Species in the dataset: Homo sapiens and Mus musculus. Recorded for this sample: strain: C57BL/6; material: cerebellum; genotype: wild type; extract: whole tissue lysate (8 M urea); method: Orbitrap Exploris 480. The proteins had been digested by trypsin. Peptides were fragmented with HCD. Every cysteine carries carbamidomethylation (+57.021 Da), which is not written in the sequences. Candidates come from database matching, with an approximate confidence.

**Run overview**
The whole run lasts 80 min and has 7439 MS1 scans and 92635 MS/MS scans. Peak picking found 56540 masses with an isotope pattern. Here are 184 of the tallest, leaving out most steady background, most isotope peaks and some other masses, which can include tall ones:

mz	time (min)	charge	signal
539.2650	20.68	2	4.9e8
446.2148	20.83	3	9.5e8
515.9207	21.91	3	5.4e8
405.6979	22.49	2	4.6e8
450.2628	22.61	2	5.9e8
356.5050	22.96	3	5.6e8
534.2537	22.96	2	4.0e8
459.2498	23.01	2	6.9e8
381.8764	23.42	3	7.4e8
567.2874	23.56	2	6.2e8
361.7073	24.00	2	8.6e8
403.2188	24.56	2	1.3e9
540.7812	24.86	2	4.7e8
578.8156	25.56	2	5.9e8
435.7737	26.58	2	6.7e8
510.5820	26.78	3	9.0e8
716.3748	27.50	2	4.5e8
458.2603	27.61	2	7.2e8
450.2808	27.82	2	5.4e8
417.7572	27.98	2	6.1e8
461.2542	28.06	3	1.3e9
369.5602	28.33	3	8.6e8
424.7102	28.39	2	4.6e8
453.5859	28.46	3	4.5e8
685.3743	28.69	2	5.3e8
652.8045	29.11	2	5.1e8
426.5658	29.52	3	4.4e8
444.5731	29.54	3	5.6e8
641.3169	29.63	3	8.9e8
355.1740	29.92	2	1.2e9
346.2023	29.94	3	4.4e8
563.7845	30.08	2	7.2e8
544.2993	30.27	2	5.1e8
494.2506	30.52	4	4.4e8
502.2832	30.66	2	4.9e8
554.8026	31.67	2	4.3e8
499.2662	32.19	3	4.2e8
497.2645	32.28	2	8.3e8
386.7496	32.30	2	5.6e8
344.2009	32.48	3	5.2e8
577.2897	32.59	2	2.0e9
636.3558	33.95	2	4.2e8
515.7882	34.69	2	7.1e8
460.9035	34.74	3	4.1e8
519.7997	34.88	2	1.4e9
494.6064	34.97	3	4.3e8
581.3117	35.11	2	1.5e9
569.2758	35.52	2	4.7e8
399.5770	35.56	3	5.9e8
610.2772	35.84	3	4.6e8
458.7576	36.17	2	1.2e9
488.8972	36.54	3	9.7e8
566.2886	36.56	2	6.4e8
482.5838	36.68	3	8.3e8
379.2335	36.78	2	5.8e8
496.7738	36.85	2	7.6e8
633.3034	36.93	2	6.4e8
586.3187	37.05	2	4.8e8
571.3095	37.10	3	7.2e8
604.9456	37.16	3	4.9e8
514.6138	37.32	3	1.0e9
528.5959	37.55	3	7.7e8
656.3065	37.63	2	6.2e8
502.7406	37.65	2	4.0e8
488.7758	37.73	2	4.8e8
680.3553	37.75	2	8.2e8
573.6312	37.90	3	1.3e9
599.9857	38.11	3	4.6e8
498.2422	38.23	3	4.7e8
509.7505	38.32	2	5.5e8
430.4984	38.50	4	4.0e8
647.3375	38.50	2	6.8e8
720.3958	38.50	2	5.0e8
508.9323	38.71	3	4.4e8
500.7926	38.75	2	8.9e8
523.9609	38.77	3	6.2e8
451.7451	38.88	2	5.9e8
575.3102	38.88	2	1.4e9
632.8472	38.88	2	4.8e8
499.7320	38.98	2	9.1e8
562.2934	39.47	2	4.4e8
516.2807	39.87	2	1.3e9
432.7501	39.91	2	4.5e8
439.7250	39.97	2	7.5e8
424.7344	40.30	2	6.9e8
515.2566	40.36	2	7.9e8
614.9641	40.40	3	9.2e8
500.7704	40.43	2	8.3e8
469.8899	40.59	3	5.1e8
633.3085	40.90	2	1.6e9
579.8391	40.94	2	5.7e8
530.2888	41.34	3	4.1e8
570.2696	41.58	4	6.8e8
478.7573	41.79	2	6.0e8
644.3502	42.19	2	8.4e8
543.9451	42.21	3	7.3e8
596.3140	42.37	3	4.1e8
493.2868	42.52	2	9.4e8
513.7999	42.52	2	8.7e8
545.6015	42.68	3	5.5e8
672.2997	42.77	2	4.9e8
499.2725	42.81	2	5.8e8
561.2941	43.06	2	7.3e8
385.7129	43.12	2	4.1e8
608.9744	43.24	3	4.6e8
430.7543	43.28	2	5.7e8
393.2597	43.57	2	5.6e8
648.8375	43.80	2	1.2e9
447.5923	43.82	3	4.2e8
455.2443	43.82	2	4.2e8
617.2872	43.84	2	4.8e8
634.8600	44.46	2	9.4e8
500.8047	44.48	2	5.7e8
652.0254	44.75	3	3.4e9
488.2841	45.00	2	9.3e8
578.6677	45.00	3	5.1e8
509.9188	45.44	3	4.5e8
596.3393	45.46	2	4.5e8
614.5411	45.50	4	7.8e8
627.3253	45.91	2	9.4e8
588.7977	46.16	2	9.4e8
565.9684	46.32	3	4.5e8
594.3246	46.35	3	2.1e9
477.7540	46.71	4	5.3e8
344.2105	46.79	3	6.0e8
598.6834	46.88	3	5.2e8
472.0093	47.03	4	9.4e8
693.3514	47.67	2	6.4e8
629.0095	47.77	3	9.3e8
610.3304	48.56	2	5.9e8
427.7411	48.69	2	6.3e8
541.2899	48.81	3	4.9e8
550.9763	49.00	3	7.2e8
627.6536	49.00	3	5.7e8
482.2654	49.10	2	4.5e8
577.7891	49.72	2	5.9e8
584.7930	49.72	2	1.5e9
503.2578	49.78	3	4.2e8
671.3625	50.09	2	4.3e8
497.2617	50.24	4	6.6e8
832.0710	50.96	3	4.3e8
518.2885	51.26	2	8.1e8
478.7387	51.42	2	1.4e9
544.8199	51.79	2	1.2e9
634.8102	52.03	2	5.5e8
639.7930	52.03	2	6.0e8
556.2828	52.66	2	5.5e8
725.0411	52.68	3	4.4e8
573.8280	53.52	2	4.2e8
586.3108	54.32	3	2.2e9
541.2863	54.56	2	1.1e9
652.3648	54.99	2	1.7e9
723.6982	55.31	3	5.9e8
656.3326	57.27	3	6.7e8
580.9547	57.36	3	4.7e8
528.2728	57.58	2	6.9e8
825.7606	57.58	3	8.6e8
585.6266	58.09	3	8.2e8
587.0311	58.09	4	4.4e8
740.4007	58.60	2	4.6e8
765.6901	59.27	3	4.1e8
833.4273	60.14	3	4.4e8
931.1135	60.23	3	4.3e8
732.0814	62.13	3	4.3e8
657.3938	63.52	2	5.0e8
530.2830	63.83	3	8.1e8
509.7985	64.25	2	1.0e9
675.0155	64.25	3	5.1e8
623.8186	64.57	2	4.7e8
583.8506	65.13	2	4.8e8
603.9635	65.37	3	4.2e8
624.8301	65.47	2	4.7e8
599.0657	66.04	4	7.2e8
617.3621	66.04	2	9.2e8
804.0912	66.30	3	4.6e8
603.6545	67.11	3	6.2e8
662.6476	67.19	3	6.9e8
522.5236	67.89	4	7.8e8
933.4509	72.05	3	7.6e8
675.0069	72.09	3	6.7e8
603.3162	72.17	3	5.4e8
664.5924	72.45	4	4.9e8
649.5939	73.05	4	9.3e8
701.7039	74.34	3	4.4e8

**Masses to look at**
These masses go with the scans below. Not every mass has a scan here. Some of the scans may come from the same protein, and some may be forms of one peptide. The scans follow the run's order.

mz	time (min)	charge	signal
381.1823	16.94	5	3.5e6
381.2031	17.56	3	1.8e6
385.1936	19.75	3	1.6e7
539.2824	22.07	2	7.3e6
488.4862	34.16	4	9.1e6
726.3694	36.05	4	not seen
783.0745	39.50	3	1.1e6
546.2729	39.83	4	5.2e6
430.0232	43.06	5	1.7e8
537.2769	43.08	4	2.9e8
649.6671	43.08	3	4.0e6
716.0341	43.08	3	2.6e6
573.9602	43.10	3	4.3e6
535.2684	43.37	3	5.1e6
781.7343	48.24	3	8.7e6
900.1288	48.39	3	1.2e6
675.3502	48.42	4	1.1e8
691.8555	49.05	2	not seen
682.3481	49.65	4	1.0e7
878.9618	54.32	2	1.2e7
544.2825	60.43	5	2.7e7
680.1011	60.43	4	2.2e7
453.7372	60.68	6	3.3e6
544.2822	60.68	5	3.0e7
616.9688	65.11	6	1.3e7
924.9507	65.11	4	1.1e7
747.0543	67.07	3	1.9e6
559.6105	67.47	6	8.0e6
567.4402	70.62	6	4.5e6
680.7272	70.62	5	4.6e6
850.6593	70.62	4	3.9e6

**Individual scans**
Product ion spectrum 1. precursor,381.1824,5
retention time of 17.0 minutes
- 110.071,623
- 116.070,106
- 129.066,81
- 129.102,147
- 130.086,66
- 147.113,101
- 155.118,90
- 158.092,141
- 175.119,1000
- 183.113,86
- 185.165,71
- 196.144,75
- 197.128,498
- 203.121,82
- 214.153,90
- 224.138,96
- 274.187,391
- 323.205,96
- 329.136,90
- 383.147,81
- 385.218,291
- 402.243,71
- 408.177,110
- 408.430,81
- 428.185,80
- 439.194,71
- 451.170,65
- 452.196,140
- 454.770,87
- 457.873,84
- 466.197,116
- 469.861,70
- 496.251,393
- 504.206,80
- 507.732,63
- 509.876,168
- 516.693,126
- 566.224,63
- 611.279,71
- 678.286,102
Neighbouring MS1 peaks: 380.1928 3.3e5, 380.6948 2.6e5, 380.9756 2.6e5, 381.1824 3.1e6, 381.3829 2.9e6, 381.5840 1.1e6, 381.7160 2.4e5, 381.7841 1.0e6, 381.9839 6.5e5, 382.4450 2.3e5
Annotated peaks:
175.119,y1+
110.071,imm(H)
274.187,y2+
385.218,y3-NH3+
158.092,y1-NH3+
678.286,b11-NH3++
224.138,b2-H2O+
323.205,b3-H2O+
214.153,a2+
383.147,MNH internal
402.243,y3+
Top hit: QLVMNHMHHEDQQVR
Confidence in the match: low
Alternatives: n/a
From: V-type proton ATPase subunit H (Atp6v1h, Q8BVE3), if the peptide is right

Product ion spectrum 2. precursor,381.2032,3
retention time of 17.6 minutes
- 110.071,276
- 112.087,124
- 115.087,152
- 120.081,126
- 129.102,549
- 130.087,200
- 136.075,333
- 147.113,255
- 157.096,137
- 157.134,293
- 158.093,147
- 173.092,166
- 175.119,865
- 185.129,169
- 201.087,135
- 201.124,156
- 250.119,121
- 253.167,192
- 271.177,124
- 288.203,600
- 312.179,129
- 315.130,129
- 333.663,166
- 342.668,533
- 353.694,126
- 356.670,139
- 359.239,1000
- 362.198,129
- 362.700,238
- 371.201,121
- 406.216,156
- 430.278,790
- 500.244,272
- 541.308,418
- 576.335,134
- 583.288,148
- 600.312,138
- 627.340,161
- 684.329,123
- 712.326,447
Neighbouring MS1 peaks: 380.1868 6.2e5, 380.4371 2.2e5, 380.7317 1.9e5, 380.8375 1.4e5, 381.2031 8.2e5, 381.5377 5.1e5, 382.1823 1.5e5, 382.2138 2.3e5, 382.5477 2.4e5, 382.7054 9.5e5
Annotated peaks:
359.239,y3+
175.119,y1+
430.278,y4+
288.203,y2+
712.326,b6+
541.308,y5+
157.134,AI-CO internal
500.244,b4+
253.167,b2-NH3+
185.129,AI internal
583.288,b5-H2O+
158.093,y1-NH3+
356.670,b6++
271.177,y2-NH3+
112.087,imm(R-NH3)
684.329,a6+
Top hit: LRDDTE[Dehydrated]AAIR
Confidence in the match: low
Alternatives: LRDDT[Dehydrated]EAAIR, very low
From: Neurofilament medium polypeptide (Nefm, P08553)

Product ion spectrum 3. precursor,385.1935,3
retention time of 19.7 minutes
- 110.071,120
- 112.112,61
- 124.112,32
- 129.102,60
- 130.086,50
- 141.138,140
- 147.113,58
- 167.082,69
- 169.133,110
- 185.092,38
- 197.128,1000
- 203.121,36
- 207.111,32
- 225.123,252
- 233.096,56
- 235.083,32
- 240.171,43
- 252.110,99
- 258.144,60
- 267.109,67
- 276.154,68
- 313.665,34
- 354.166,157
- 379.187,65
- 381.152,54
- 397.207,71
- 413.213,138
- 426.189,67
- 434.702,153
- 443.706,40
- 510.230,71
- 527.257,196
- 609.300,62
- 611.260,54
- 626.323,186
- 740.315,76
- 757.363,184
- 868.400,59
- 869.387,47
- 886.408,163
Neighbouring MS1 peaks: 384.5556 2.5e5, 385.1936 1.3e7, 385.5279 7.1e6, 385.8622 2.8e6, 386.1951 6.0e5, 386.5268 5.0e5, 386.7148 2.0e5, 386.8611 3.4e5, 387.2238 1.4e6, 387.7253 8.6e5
Annotated peaks:
197.128,T[Dehydrated]L internal
527.257,y4+
626.323,y5+
757.363,y6+
886.408,y7+
434.702,y7-H2O++
413.213,y3+
110.071,imm(H)
169.133,T[Dehydrated]L-CO internal
252.110,NH internal
397.207,b4+
510.230,b5-H2O+
276.154,y2+
267.109,HE internal
379.187,y6++
609.300,b6-H2O+
129.102,y1-H2O+
258.144,y2-H2O+
868.400,y7-H2O+
147.113,y1+
381.152,NHE internal
130.086,y1-NH3+
869.387,y7-NH3+
240.171,a3+
443.706,y7++
313.665,y5++
207.111,y3++
Top hit: AT[Dehydrated]LEMVNHEK
Confidence in the match: moderate
Alternatives: n/a
From: Neurofilament medium polypeptide (Nefm, P08553), if the peptide is right

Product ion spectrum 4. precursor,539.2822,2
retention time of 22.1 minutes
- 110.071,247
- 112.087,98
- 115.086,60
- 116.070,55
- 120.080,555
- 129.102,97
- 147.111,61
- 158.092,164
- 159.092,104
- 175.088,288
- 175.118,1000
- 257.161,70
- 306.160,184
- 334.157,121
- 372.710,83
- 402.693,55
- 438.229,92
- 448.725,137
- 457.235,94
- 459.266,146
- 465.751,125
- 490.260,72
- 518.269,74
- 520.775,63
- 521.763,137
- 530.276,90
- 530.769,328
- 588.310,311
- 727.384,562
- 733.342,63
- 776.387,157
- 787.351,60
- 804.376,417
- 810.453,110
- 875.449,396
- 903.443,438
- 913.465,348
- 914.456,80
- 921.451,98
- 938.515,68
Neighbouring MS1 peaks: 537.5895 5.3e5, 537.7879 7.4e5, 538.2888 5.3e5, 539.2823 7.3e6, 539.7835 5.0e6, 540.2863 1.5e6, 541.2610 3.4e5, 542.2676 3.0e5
Annotated peaks:
175.118,y1+
727.384,y6-NH3+
120.080,imm(F)
903.443,b7+
804.376,b6+
875.449,a7+
913.465,y7-NH3+
530.769,precursor-NH3++
588.310,y5+
306.160,a2+
158.092,y1-NH3+
776.387,a6+
459.266,y4+
465.751,y7++
334.157,b2+
159.092,imm(W)
112.087,imm(R-NH3)
457.235,y7-NH3++
530.276,precursor-H2O++
372.710,y6++
490.260,b3+
257.161,y2-NH3+
733.342,b5+
787.351,b6-NH3+
402.693,b6++
Top hit: FWRENAVR
Confidence in the match: very high
Alternatives: n/a
From: V-type proton ATPase subunit H (Atp6v1h, Q8BVE3)

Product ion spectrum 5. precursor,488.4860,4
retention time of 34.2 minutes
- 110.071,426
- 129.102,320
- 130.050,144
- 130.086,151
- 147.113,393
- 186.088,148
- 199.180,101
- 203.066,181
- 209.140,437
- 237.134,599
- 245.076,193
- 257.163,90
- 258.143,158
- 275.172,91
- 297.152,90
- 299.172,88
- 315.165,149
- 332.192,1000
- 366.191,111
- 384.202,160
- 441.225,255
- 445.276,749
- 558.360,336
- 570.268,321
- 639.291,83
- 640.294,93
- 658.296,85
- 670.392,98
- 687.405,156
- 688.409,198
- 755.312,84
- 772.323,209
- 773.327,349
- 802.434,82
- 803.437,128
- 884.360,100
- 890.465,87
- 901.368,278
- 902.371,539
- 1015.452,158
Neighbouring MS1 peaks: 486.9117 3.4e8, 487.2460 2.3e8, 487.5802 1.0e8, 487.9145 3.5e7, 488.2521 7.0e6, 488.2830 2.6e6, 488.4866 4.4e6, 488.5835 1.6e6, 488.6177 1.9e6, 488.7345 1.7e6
Annotated peaks: none made
Top hit: no confident match

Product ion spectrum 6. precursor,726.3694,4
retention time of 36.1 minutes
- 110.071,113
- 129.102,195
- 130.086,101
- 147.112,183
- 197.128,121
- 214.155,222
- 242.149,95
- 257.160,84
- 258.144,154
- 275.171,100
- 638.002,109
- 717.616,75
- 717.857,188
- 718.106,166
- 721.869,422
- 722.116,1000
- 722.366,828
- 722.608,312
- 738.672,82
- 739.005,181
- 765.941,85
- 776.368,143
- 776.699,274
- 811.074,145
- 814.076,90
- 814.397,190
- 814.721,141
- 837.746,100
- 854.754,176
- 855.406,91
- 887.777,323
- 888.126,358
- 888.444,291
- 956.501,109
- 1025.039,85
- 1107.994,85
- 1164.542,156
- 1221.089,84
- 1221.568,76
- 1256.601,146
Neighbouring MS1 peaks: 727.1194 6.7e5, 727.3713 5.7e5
Annotated peaks:
722.116,precursor-NH3++++
722.366,precursor-NH3++++ isotope
721.869,precursor-H2O++++
887.777,y22+++
214.155,a2+
129.102,y1-H2O+
147.112,y1+
854.754,y21+++
1164.542,b19-NH3++
258.144,y2-NH3+
1256.601,b21-NH3++
811.074,y20+++
110.071,imm(H)
956.501,y16++
638.002,y16+++
130.086,y1-NH3+
275.171,y2+
242.149,b2+
1025.039,y17++
1107.994,b18-NH3++
765.941,y13++
257.160,y2-H2O+
1221.089,b20-NH3++
Top hit: QLVMNHMHHEDQQVRYNALLAVQK
Confidence in the match: high
Alternatives: n/a
From: V-type proton ATPase subunit H (Atp6v1h, Q8BVE3)

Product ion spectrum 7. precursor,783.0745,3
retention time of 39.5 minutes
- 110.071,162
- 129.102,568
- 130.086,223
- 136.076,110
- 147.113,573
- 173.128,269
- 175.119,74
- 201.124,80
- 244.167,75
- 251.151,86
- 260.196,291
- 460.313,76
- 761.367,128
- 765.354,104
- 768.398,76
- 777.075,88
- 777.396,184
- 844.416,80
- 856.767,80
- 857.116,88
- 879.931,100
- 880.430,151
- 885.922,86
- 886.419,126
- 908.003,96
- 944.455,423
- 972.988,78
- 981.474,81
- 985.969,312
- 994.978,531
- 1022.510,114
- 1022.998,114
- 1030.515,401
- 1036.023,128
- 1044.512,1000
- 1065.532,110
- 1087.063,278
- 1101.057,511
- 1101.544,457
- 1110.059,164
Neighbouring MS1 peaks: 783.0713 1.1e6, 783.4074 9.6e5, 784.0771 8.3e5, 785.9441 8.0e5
Annotated peaks:
1044.512,b18++
147.113,y1+
129.102,y1-H2O+
994.978,b17++
1101.057,b19++
944.455,b16++
985.969,b17-H2O++
260.196,y2+
173.128,a2+
130.086,y1-NH3+
777.396,precursor-NH3+++
880.430,b15++ isotope
136.076,imm(Y)
1065.532,y18-NH3++
879.931,b15++
908.003,y15++
777.075,precursor-H2O+++
201.124,b2+
460.313,y4+
Top hit: SIGCDRPINYRTEPVETVLK
Confidence in the match: high
Alternatives: n/a
From: Prostaglandin reductase-3 (Ptgr3, Q8BGC4)

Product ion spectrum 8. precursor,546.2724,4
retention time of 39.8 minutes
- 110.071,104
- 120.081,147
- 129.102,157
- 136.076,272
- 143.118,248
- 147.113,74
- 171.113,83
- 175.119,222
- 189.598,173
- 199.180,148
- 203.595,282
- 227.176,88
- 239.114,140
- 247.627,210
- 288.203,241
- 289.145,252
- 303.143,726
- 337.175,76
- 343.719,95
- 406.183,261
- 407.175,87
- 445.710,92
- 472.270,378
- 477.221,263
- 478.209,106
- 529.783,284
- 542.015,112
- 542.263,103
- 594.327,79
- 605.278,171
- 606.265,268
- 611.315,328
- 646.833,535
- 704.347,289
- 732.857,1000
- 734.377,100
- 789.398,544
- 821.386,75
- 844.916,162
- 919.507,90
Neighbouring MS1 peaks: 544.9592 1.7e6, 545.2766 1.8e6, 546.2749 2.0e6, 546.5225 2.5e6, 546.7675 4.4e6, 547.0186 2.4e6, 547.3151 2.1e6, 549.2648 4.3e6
Annotated peaks:
732.857,y12++
303.143,b6++
789.398,y13++
646.833,y10++
472.270,y7++
611.315,y9++
704.347,y11++
529.783,y8++
203.595,b4++
136.076,imm(Y)
477.221,b5+
406.183,b4+
143.118,LG-CO internal
288.203,y2+
175.119,y1+
605.278,b6+
844.916,y14-NH3++
239.114,b5++
542.015,precursor-NH3++++
110.071,imm(H)
542.263,precursor-NH3++++ isotope
343.719,y5++
445.710,b9++
171.113,LG internal
Top hit: QAS[Dehydrated]HAQLGDAYDQEIRELR
Confidence in the match: moderate
Alternatives: n/a
From: Neurofilament medium polypeptide (Nefm, P08553), if the peptide is right

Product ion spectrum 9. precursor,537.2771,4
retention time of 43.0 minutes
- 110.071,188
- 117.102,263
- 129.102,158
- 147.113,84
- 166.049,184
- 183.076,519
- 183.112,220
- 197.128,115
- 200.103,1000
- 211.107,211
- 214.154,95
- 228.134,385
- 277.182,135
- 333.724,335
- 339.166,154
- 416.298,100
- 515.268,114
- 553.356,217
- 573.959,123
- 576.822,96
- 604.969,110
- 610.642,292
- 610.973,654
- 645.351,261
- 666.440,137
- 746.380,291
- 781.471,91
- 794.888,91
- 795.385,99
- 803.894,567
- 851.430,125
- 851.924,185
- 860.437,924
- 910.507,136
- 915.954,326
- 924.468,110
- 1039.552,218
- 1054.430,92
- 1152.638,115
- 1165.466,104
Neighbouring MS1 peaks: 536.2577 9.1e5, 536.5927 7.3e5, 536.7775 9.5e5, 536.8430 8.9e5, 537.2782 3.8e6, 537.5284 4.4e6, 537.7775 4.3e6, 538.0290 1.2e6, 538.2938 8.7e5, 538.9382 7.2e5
Annotated peaks:
200.103,b2+
860.437,y14++
803.894,y13++
183.076,b2-NH3+
228.134,QV internal
333.724,y5++
915.954,y15-NH3++
746.380,y12++
645.351,y10++
1039.552,y8+
553.356,y4+
110.071,imm(H)
851.924,y14-NH3++
129.102,y1-H2O+
666.440,y5+
910.507,y7+
277.182,y4++
851.430,y14-H2O++
573.959,y14+++
1152.638,y9+
924.468,y15++
416.298,y3+
795.385,y13-NH3++
576.822,y9++
794.888,y13-H2O++
781.471,y6+
147.113,y1+
Top hit: AQVQLDSDHLEEDIHRLK
Confidence in the match: very high
Alternatives: n/a
From: Neurofilament medium polypeptide (Nefm, P08553)

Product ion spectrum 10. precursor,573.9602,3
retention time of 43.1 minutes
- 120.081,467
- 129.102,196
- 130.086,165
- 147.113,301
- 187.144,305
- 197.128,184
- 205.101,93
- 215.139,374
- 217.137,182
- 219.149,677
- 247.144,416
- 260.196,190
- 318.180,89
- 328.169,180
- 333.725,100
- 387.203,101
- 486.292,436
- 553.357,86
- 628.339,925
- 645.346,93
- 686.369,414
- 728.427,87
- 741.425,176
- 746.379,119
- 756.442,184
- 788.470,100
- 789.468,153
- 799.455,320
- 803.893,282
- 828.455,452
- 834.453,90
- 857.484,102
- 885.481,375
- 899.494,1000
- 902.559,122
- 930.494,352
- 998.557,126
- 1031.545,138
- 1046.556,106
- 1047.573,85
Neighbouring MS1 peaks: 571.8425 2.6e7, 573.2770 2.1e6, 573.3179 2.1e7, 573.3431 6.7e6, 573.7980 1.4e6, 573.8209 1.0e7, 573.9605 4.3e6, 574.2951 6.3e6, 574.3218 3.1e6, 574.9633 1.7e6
Relative to scan 9, the neutral mass is about 426.22 Da lighter. Recurring here: scan 9's y1+, y4+, y5++, y10++, y12++ and y13++.
Annotated peaks:
147.113,y1+
803.893,y13++
129.102,y1-H2O+
260.196,y2+
130.086,y1-NH3+
746.379,y12++
333.725,y5++
645.346,y10++
553.357,y4+
Top hit: LDSDHLEEDIHRLK
Confidence in the match: high
Alternatives: n/a
From: Neurofilament medium polypeptide (Nefm, P08553)

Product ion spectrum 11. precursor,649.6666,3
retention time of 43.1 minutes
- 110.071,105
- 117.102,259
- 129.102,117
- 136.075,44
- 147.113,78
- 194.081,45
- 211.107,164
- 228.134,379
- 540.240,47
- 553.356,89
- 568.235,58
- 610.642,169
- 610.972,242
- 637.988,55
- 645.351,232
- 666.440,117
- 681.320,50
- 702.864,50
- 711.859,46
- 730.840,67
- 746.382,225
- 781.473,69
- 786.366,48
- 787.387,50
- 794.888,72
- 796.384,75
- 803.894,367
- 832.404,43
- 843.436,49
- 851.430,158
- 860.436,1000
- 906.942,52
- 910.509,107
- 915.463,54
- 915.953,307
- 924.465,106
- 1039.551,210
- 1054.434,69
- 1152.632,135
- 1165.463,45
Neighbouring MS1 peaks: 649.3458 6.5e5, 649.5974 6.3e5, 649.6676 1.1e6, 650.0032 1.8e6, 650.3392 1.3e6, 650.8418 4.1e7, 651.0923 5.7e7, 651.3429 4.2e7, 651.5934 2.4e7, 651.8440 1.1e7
Against scan 9, the neutral mass is about 199.10 Da lighter. The two peak together, so the shorter may have broken off the longer in the ion source. Shared peaks include scan 9's y7+, y8+, y9+, y10++, y12++, y13++, y14++ and y15++.
Annotated peaks:
860.436,y14++
228.134,b2+
803.894,y13++
915.953,y15-NH3++
645.351,y10++
746.382,y12++
1039.551,y8+
211.107,b2-NH3+
851.430,y14-H2O++
1152.632,y9+
666.440,y5+
129.102,y1-H2O+
910.509,y7+
924.465,y15++
110.071,imm(H)
553.356,y4+
147.113,y1+
794.888,y13-H2O++
781.473,y6+
915.463,y15-H2O++
702.864,y11++
Top hit: VQLDSDHLEEDIHRLK
Confidence in the match: very high
Alternatives: n/a
From: Neurofilament medium polypeptide (Nefm, P08553)

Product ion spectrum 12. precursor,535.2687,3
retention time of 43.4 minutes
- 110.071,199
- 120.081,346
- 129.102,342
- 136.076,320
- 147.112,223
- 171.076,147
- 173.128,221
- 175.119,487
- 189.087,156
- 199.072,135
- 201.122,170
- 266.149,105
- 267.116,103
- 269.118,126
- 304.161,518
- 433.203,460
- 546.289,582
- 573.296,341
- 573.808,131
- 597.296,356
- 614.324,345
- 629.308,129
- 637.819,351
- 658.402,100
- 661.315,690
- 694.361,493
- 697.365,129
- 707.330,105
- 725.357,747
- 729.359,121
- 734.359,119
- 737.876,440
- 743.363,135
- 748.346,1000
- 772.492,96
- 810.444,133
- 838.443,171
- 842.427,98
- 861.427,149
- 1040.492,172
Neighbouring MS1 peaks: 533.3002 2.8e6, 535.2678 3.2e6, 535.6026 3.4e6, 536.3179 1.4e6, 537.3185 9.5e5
Annotated peaks:
748.346,y6+
725.357,b6-H2O+
661.315,y5+
546.289,y4+
304.161,y2+
694.361,y11++
175.119,y1+
433.203,y3+
737.876,y12++
597.296,b5-H2O+
637.819,y10++
573.296,y9++
173.128,SL-CO internal
1040.492,b9-H2O+
838.443,b7-H2O+
201.122,SL internal
189.087,a2+
861.427,y7+
199.072,b2-H2O+
743.363,b6+
629.308,y10-NH3++
729.359,y12-NH3++
Top hit: ESLERQLSDIEER
Confidence in the match: very high
Alternatives: n/a
From: Neurofilament medium polypeptide (Nefm, P08553)

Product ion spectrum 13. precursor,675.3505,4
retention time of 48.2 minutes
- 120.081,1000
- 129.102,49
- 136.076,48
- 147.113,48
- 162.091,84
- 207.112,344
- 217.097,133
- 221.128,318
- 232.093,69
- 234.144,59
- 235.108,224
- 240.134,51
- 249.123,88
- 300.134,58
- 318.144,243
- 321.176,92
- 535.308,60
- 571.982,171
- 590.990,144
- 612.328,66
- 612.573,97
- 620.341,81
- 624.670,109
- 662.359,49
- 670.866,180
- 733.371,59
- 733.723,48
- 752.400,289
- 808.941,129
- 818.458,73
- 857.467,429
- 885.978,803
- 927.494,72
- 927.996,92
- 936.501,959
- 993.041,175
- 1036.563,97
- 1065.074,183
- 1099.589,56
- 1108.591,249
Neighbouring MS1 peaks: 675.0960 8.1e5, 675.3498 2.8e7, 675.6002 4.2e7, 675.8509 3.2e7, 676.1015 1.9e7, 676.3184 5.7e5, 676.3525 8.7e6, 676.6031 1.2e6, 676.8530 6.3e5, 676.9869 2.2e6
Annotated peaks:
120.081,imm(F)
936.501,y17++
885.978,y16++
857.467,y15++
207.112,a2+
221.128,TF-CO internal
752.400,y13++
1108.591,y21++
318.144,b3-H2O+
235.108,b2+
1065.074,y20++
670.866,y12++
993.041,y18++
571.982,y15+++
590.990,y16+++
217.097,b2-H2O+
808.941,y14++
624.670,y17+++
1036.563,y19++
321.176,y3+
927.996,y17-NH3++
249.123,TF internal
620.341,y11++
818.458,y8+
927.494,y17-H2O++
232.093,SGS internal
535.308,y5+
234.144,y2+
1099.589,y21-H2O++
662.359,y18+++
129.102,y1-H2O+
136.076,imm(Y)
147.113,y1+
Top hit: FSTFSGSITGPLYTHRQPSVTISSK
Confidence in the match: very high
Alternatives: n/a
From: Neurofilament medium polypeptide (Nefm, P08553)

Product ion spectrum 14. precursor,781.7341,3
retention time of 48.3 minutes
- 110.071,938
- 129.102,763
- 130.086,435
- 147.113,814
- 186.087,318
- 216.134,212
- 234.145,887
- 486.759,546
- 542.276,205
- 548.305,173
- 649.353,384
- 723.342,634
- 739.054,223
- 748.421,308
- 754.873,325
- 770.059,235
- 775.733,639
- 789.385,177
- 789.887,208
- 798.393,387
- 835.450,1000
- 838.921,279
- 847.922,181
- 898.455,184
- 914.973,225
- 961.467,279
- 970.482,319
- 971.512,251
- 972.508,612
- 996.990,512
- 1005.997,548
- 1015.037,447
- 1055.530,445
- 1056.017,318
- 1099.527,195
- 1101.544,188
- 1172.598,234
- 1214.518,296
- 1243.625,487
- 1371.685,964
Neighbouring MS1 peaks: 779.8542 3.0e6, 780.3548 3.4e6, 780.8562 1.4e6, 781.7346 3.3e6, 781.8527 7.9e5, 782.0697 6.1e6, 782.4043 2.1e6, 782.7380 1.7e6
Annotated peaks:
835.450,y9+
1371.685,b13+
110.071,imm(H)
234.145,y2+
147.113,y1+
129.102,y1-H2O+
775.733,precursor-H2O+++
972.508,y10+
1005.997,b20++
486.759,y10++
996.990,b20-H2O++
1243.625,b12+
1015.037,y20++
1055.530,b21++
130.086,y1-NH3+
798.393,b15++
649.353,y7+
754.873,b14++
970.482,b19++
186.087,GQ internal
748.421,y8+
838.921,b16-H2O++
961.467,b19-H2O++
971.512,y19++
1172.598,b11+
914.973,y18++
216.134,y2-H2O+
789.887,b15-NH3++
542.276,b10-H2O++
1101.544,b10+
898.455,b17++
847.922,b16++
789.385,b15-H2O++
548.305,y6+
Top hit: [Acetyl]-SGQSLTDRITAAQHSVTGSAVSK
Confidence in the match: very high
Alternatives: n/a
From: Phosphatidylinositol-binding clathrin assembly protein (Picalm, Q7M6Y3)

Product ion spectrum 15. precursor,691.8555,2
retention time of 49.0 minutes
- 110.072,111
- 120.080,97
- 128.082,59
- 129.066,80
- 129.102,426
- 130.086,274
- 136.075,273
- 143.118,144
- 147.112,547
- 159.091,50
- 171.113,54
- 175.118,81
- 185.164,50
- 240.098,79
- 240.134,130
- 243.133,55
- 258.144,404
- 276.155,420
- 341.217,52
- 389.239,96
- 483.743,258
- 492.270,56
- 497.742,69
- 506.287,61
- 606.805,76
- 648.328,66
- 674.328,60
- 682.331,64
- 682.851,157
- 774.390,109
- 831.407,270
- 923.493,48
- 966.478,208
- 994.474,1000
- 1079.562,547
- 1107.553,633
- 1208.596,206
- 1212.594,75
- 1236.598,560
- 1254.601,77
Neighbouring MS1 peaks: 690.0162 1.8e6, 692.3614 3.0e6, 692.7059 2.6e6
Annotated peaks:
994.474,b9+
1107.553,b10+
1236.598,b11+
147.112,y1+
1079.562,a10+
129.102,y1-H2O+
276.155,y2+
258.144,y2-H2O+
130.086,y1-NH3+
136.075,imm(Y)
831.407,b8+
966.478,a9+
682.851,precursor-H2O++
143.118,a2+
774.390,b7+
120.080,imm(F)
389.239,y3+
129.066,AG internal
606.805,y10++
1212.594,y10+
497.742,b9++
492.270,y8++
243.133,IE internal
171.113,b2+
Top hit: GLNDRFAGYIEK
Confidence in the match: very high
Alternatives: n/a
From: Neurofilament medium polypeptide (Nefm, P08553)

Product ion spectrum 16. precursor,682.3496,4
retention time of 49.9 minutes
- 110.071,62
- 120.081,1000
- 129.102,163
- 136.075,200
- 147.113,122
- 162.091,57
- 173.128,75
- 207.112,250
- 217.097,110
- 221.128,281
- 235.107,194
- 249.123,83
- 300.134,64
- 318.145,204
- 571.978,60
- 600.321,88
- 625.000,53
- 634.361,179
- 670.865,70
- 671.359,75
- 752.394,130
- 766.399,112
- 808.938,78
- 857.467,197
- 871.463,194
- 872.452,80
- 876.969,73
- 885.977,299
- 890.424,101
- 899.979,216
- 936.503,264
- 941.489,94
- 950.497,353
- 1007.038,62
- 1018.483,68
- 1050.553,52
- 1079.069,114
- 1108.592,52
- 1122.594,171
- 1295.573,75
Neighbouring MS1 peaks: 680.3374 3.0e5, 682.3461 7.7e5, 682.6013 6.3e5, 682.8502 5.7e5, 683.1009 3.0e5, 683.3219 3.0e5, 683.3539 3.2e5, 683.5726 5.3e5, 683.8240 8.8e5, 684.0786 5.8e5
Compared with scan 13, this peptide measures about 28.00 Da heavier. The peaks in common include that scan's b2+, y1+, y12++, y13++, y14++, y15++, y15+++ and y16++. Shifted by that mass, divided by the ion's charge: scan 13's y17++ to 950.497, y18++ to 1007.038, y19++ to 1050.553, y20++ to 1079.069, y21++ to 1122.594.
Annotated peaks:
120.081,imm(F)
950.497,y17++
885.977,y16++
221.128,TF-CO internal
207.112,a2+
318.145,b3-H2O+
136.075,imm(Y)
857.467,y15++
235.107,b2+
1122.594,y21++
129.102,y1-H2O+
752.394,y13++
147.113,y1+
1079.069,y20++
217.097,b2-H2O+
941.489,y17-H2O++
249.123,TF internal
808.938,y14++
876.969,y16-H2O++
670.865,y12++
110.071,imm(H)
1007.038,y18++
571.978,y15+++
1050.553,y19++
Top hit: FSTFSGSIT[Formyl]GPLYTHRQPSVTISSK
Confidence in the match: moderate
Alternatives: FSTFSGS[Formyl]ITGPLYTHRQPSVTISSK, very low
From: Neurofilament medium polypeptide (Nefm, P08553)

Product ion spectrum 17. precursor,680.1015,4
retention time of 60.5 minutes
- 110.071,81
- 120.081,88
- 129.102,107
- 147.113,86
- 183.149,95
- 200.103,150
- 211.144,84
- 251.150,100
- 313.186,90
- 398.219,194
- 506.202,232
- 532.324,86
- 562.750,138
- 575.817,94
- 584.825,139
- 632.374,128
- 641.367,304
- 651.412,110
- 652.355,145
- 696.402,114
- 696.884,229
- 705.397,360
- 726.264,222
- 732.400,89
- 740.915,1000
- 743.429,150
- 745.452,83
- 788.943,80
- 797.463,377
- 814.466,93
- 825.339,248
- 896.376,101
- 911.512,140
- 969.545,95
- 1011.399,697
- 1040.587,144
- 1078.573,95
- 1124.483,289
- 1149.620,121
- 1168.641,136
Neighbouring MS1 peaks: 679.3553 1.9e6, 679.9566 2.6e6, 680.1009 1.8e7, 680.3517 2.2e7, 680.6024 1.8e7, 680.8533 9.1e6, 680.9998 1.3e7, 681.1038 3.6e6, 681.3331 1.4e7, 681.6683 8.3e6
Annotated peaks:
740.915,y13++
1011.399,b9+
797.463,y14++
705.397,y12++
641.367,y11++
1124.483,b10+
825.339,b7+
506.202,b9++
696.884,y12-NH3++
726.264,b6+
200.103,AQ internal
1040.587,y9+
911.512,y16++
584.825,y10++
562.750,b10++
1168.641,y10+
632.374,y5+
129.102,y1-H2O+
896.376,b8+
251.150,HI internal
969.545,y8+
575.817,y10-H2O++
313.186,LAQ internal
732.400,y13-NH3++
147.113,y1+
745.452,y6+
110.071,imm(H)
788.943,y14-NH3++
Top hit: SNHEEEVADLLAQIQASHITVERK
Confidence in the match: very high
Alternatives: n/a
From: Neurofilament medium polypeptide (Nefm, P08553)

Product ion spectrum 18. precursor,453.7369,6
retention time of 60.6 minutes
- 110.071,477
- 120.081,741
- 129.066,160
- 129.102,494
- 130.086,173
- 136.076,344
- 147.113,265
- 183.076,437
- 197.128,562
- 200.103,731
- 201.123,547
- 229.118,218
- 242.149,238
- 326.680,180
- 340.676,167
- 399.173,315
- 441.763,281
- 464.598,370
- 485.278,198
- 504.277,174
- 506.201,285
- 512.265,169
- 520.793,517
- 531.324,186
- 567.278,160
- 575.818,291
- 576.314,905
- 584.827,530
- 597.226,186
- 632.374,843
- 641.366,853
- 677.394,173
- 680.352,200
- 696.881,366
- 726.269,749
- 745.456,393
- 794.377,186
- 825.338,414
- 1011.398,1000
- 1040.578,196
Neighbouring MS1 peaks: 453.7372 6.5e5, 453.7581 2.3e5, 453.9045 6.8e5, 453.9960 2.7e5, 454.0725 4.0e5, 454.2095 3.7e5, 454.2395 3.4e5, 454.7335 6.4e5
Same neutral mass as scan 17, in a different charge state and at about the same time. Recurring here: that scan's b9+, b9++, y1+, y5+, y6+, y9+, y10++ and y11++.
Annotated peaks:
1011.398,b9+
576.314,y10-NH3++
641.366,y11++
632.374,y5+
726.269,b6+
200.103,AQ internal
201.123,TV internal
584.827,y10++
520.793,y9++
129.102,y1-H2O+
110.071,imm(H)
825.338,b7+
745.456,y6+
696.881,y12-NH3++
575.818,y10-H2O++
506.201,b9++
441.763,y7++
147.113,y1+
242.149,QI internal
229.118,EV internal
485.278,y8++
1040.578,y9+
531.324,y4+
597.226,b5+
130.086,y1-NH3+
Top hit: SNHEEEVADLLAQIQASHITVERK
Confidence in the match: very high
Alternatives: n/a
From: Neurofilament medium polypeptide (Nefm, P08553)

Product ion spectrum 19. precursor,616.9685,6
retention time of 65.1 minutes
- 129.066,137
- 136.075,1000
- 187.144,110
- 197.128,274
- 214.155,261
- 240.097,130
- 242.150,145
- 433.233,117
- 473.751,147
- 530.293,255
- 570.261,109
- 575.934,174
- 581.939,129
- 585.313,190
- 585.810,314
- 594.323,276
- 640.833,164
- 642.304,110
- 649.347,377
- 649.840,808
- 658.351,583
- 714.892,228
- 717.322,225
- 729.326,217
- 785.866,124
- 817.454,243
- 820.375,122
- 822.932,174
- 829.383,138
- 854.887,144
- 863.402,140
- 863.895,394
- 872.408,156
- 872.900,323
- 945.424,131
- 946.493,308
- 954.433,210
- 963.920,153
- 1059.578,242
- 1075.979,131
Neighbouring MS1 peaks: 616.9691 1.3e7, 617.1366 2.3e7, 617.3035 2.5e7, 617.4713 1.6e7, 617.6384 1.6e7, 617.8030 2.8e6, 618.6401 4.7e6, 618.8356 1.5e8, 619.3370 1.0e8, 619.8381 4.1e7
Annotated peaks:
136.075,imm(Y)
649.840,y11-NH3++
658.351,y11++
649.347,y11-H2O++
872.900,b15-NH3++
585.810,y10-NH3++
946.493,y8+
594.323,y10++
214.155,a2+
530.293,y9++
817.454,y7+
1059.578,y9+
714.892,y12++
729.326,b12-NH3++
954.433,b16-NH3++
585.313,y10-H2O++
822.932,y14++
872.408,b15-H2O++
473.751,y8++
242.150,b2+
829.383,b14-NH3++
1075.979,b18-NH3++
785.866,b13-NH3++
Top hit: QLSDIEERHNHDLSSYQDTIQQLENELRGTK
Confidence in the match: high
Alternatives: n/a
From: Neurofilament medium polypeptide (Nefm, P08553)

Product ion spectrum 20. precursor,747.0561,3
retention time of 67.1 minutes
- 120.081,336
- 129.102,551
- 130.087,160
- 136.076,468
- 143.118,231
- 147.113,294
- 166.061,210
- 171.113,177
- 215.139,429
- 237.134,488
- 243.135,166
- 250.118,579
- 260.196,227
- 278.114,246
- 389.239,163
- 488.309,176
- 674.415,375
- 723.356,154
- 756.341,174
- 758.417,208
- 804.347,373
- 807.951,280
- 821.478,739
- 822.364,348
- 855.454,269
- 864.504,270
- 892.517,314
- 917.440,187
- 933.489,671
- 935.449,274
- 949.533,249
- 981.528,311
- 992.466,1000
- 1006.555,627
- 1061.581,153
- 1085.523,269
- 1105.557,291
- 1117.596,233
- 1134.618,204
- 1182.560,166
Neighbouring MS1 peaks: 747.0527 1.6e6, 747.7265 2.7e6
Annotated peaks:
992.466,b9+
821.478,y7+
1006.555,y9+
129.102,y1-H2O+
237.134,b2+
215.139,TI internal
674.415,y6+
804.347,b7-H2O+
822.364,b7+
120.081,imm(F)
892.517,y8+
147.113,y1+
1105.557,b10+
935.449,b8+
1117.596,y10-NH3+
143.118,IG-CO internal
260.196,y2+
1134.618,y10+
917.440,b8-H2O+
171.113,IG internal
488.309,y4+
243.135,EL internal
389.239,y3+
130.087,y1-NH3+
Top hit: VHPEEETIGLQNAFSVVELK
Confidence in the match: very high
Alternatives: n/a
From: Kinase non-catalytic C-lobe domain-containing protein 1 (Kndc1, Q0KK55)

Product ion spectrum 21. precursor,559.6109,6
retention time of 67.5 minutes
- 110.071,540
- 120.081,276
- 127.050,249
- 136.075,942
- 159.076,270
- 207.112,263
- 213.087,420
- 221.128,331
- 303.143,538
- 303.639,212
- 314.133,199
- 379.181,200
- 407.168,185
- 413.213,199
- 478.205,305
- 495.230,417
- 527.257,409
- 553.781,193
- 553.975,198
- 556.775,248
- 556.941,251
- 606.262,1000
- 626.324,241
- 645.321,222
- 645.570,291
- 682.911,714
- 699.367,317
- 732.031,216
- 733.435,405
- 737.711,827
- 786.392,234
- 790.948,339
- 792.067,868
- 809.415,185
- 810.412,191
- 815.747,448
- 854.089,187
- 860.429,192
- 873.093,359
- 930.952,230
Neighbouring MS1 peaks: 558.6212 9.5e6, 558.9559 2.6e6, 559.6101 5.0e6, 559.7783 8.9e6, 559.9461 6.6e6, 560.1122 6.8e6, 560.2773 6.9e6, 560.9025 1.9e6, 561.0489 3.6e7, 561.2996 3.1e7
Annotated peaks:
606.262,b6-NH3+
136.075,imm(Y)
792.067,y19+++
737.711,y18+++
110.071,imm(H)
303.143,b6-H2O++
815.747,y20+++
495.230,b5+
527.257,y4+
873.093,y22+++
699.367,y17+++
478.205,b5-NH3+
159.076,AS internal
207.112,y3++
556.941,precursor-NH3^6 isotope
556.775,precursor-NH3^6
626.324,y5+
303.639,b6-NH3++
379.181,y6++
413.213,y3+
854.089,y21+++
407.168,b4-NH3+
Top hit: QASHAQLGDAYDQEIRELRATLEMVNHEK
Confidence in the match: high
Alternatives: n/a
From: Neurofilament medium polypeptide (Nefm, P08553)

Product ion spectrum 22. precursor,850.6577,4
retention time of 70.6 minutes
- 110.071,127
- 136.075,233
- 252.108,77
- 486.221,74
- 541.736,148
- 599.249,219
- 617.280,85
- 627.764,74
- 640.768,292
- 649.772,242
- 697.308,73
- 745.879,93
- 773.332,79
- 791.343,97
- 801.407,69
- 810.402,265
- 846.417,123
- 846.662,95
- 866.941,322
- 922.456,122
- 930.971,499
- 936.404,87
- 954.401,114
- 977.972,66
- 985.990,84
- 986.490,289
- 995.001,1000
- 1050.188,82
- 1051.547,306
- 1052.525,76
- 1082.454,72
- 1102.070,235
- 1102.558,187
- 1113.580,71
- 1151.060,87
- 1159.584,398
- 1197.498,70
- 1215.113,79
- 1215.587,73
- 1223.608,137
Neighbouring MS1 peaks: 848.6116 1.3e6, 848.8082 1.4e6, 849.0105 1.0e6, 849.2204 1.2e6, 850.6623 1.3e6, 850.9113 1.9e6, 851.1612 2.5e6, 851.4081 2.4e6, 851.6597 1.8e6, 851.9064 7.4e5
Annotated peaks:
995.001,y16++
930.971,y15++
1159.584,y19++
866.941,y14++
1051.547,y17++
640.768,b11-H2O++
986.490,y16-NH3++
810.402,y13++
649.772,b11++
1102.070,y18++
136.075,imm(Y)
599.249,b10++
541.736,b9++
1223.608,y20++
110.071,imm(H)
922.456,y15-NH3++
954.401,b8+
791.343,b7+
745.879,y12++
936.404,b8-H2O+
1151.060,y19-NH3++
617.280,b5+
985.990,y16-H2O++
773.332,b7-H2O+
252.108,b2+
486.221,LENE internal
697.308,b12-H2O++
1082.454,b9+
1197.498,b10+
Top hit: HNHDLSSYQDTIQQLENELRGTKWEMAR
Confidence in the match: high
Alternatives: n/a
From: Neurofilament medium polypeptide (Nefm, P08553)

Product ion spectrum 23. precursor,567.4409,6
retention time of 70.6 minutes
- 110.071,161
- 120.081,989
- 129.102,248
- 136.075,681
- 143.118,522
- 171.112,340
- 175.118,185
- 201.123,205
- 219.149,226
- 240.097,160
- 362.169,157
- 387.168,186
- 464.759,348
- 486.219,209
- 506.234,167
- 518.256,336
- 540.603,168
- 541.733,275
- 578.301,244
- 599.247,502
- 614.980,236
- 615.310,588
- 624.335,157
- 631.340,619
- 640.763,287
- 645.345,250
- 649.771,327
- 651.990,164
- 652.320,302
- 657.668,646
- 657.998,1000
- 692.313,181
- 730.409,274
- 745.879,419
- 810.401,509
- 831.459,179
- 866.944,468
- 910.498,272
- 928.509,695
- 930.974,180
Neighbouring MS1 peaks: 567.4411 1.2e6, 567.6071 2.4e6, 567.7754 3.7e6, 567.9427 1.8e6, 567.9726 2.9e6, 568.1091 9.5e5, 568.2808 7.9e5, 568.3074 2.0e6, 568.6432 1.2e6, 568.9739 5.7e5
Same neutral mass as scan 22, at another charge and at about the same time. The peaks in common include that scan's b9++, b10++, b11++, y12++, y13++, y14++ and y15++.
Annotated peaks:
136.075,imm(Y)
810.401,y13++
599.247,b10++
866.944,y14++
745.879,y12++
649.771,b11++
640.763,b11-H2O++
541.733,b9++
578.301,y14+++
486.219,LENE internal
387.168,b7-H2O++
175.118,y1+
692.313,y5+
930.974,y15++
540.603,y13+++
506.234,y4+
110.071,imm(H)
624.335,y10++
Top hit: HNHDLSSYQDTIQQLENELRGTKWEMAR
Confidence in the match: high
Alternatives: n/a
From: Neurofilament medium polypeptide (Nefm, P08553)
Likely interfering peptide: AVFVDLEPTVIDEVR, 3+, precursor 567.97. Ions: b2+ 171.112, y4+ 518.256, y5+ 631.340, y6+ 730.409, y7+ 831.459, y8+ 928.509

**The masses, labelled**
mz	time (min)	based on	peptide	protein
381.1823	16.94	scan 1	QLVMNHMHHEDQQVR (uncertain)	Atp6v1h, if the peptide is right
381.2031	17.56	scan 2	LRDDTE[Dehydrated]AAIR (site uncertain)	Nefm
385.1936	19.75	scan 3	AT[Dehydrated]LEMVNHEK (uncertain)	Nefm, if the peptide is right
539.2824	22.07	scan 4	FWRENAVR	Atp6v1h
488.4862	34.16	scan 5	no label	-
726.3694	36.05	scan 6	QLVMNHMHHEDQQVRYNALLAVQK	Atp6v1h
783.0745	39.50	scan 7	SIGCDRPINYRTEPVETVLK	Ptgr3
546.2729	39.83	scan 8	QAS[Dehydrated]HAQLGDAYDQEIRELR (uncertain)	Nefm, if the peptide is right
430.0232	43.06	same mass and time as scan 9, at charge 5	AQVQLDSDHLEEDIHRLK	Nefm
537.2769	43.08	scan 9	AQVQLDSDHLEEDIHRLK	Nefm
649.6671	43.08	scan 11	VQLDSDHLEEDIHRLK	Nefm
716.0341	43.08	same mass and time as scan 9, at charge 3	AQVQLDSDHLEEDIHRLK	Nefm
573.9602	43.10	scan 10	LDSDHLEEDIHRLK	Nefm
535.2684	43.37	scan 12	ESLERQLSDIEER	Nefm
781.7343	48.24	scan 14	[Acetyl]-SGQSLTDRITAAQHSVTGSAVSK	Picalm
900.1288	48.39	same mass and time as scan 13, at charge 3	FSTFSGSITGPLYTHRQPSVTISSK	Nefm
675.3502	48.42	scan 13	FSTFSGSITGPLYTHRQPSVTISSK	Nefm
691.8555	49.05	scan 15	GLNDRFAGYIEK	Nefm
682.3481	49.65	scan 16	FSTFSGSIT[Formyl]GPLYTHRQPSVTISSK (site uncertain)	Nefm
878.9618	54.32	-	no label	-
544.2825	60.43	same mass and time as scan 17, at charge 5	SNHEEEVADLLAQIQASHITVERK	Nefm
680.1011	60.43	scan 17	SNHEEEVADLLAQIQASHITVERK	Nefm
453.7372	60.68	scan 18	SNHEEEVADLLAQIQASHITVERK	Nefm
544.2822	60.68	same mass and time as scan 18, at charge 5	SNHEEEVADLLAQIQASHITVERK	Nefm
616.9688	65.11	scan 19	QLSDIEERHNHDLSSYQDTIQQLENELRGTK	Nefm
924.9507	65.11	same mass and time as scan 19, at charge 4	QLSDIEERHNHDLSSYQDTIQQLENELRGTK	Nefm
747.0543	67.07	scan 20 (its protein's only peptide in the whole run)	VHPEEETIGLQNAFSVVELK	Kndc1 (rests on one peptide)
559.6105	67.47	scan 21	QASHAQLGDAYDQEIRELRATLEMVNHEK	Nefm
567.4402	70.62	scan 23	HNHDLSSYQDTIQQLENELRGTKWEMAR	Nefm
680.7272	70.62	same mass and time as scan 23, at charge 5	HNHDLSSYQDTIQQLENELRGTKWEMAR	Nefm
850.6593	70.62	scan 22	HNHDLSSYQDTIQQLENELRGTKWEMAR	Nefm

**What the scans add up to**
- Scans 2, 9, 10, 11, 12, 13, 15, 16, 17, 18, 19, 21, 22 and 23: 11 peptides of Neurofilament medium polypeptide (Nefm, P08553). These scans cover residues 105-116, 138-184, 193-202, 234-257, 337-377 and 410-434 of its 848 residues. Scans 3 and 8 may belong here too.
- Scans 4 and 6: 2 peptides of V-type proton ATPase subunit H (Atp6v1h, Q8BVE3). These scans cover residues 375-382 and 435-458 of its 483 residues. Scan 1 may belong here too.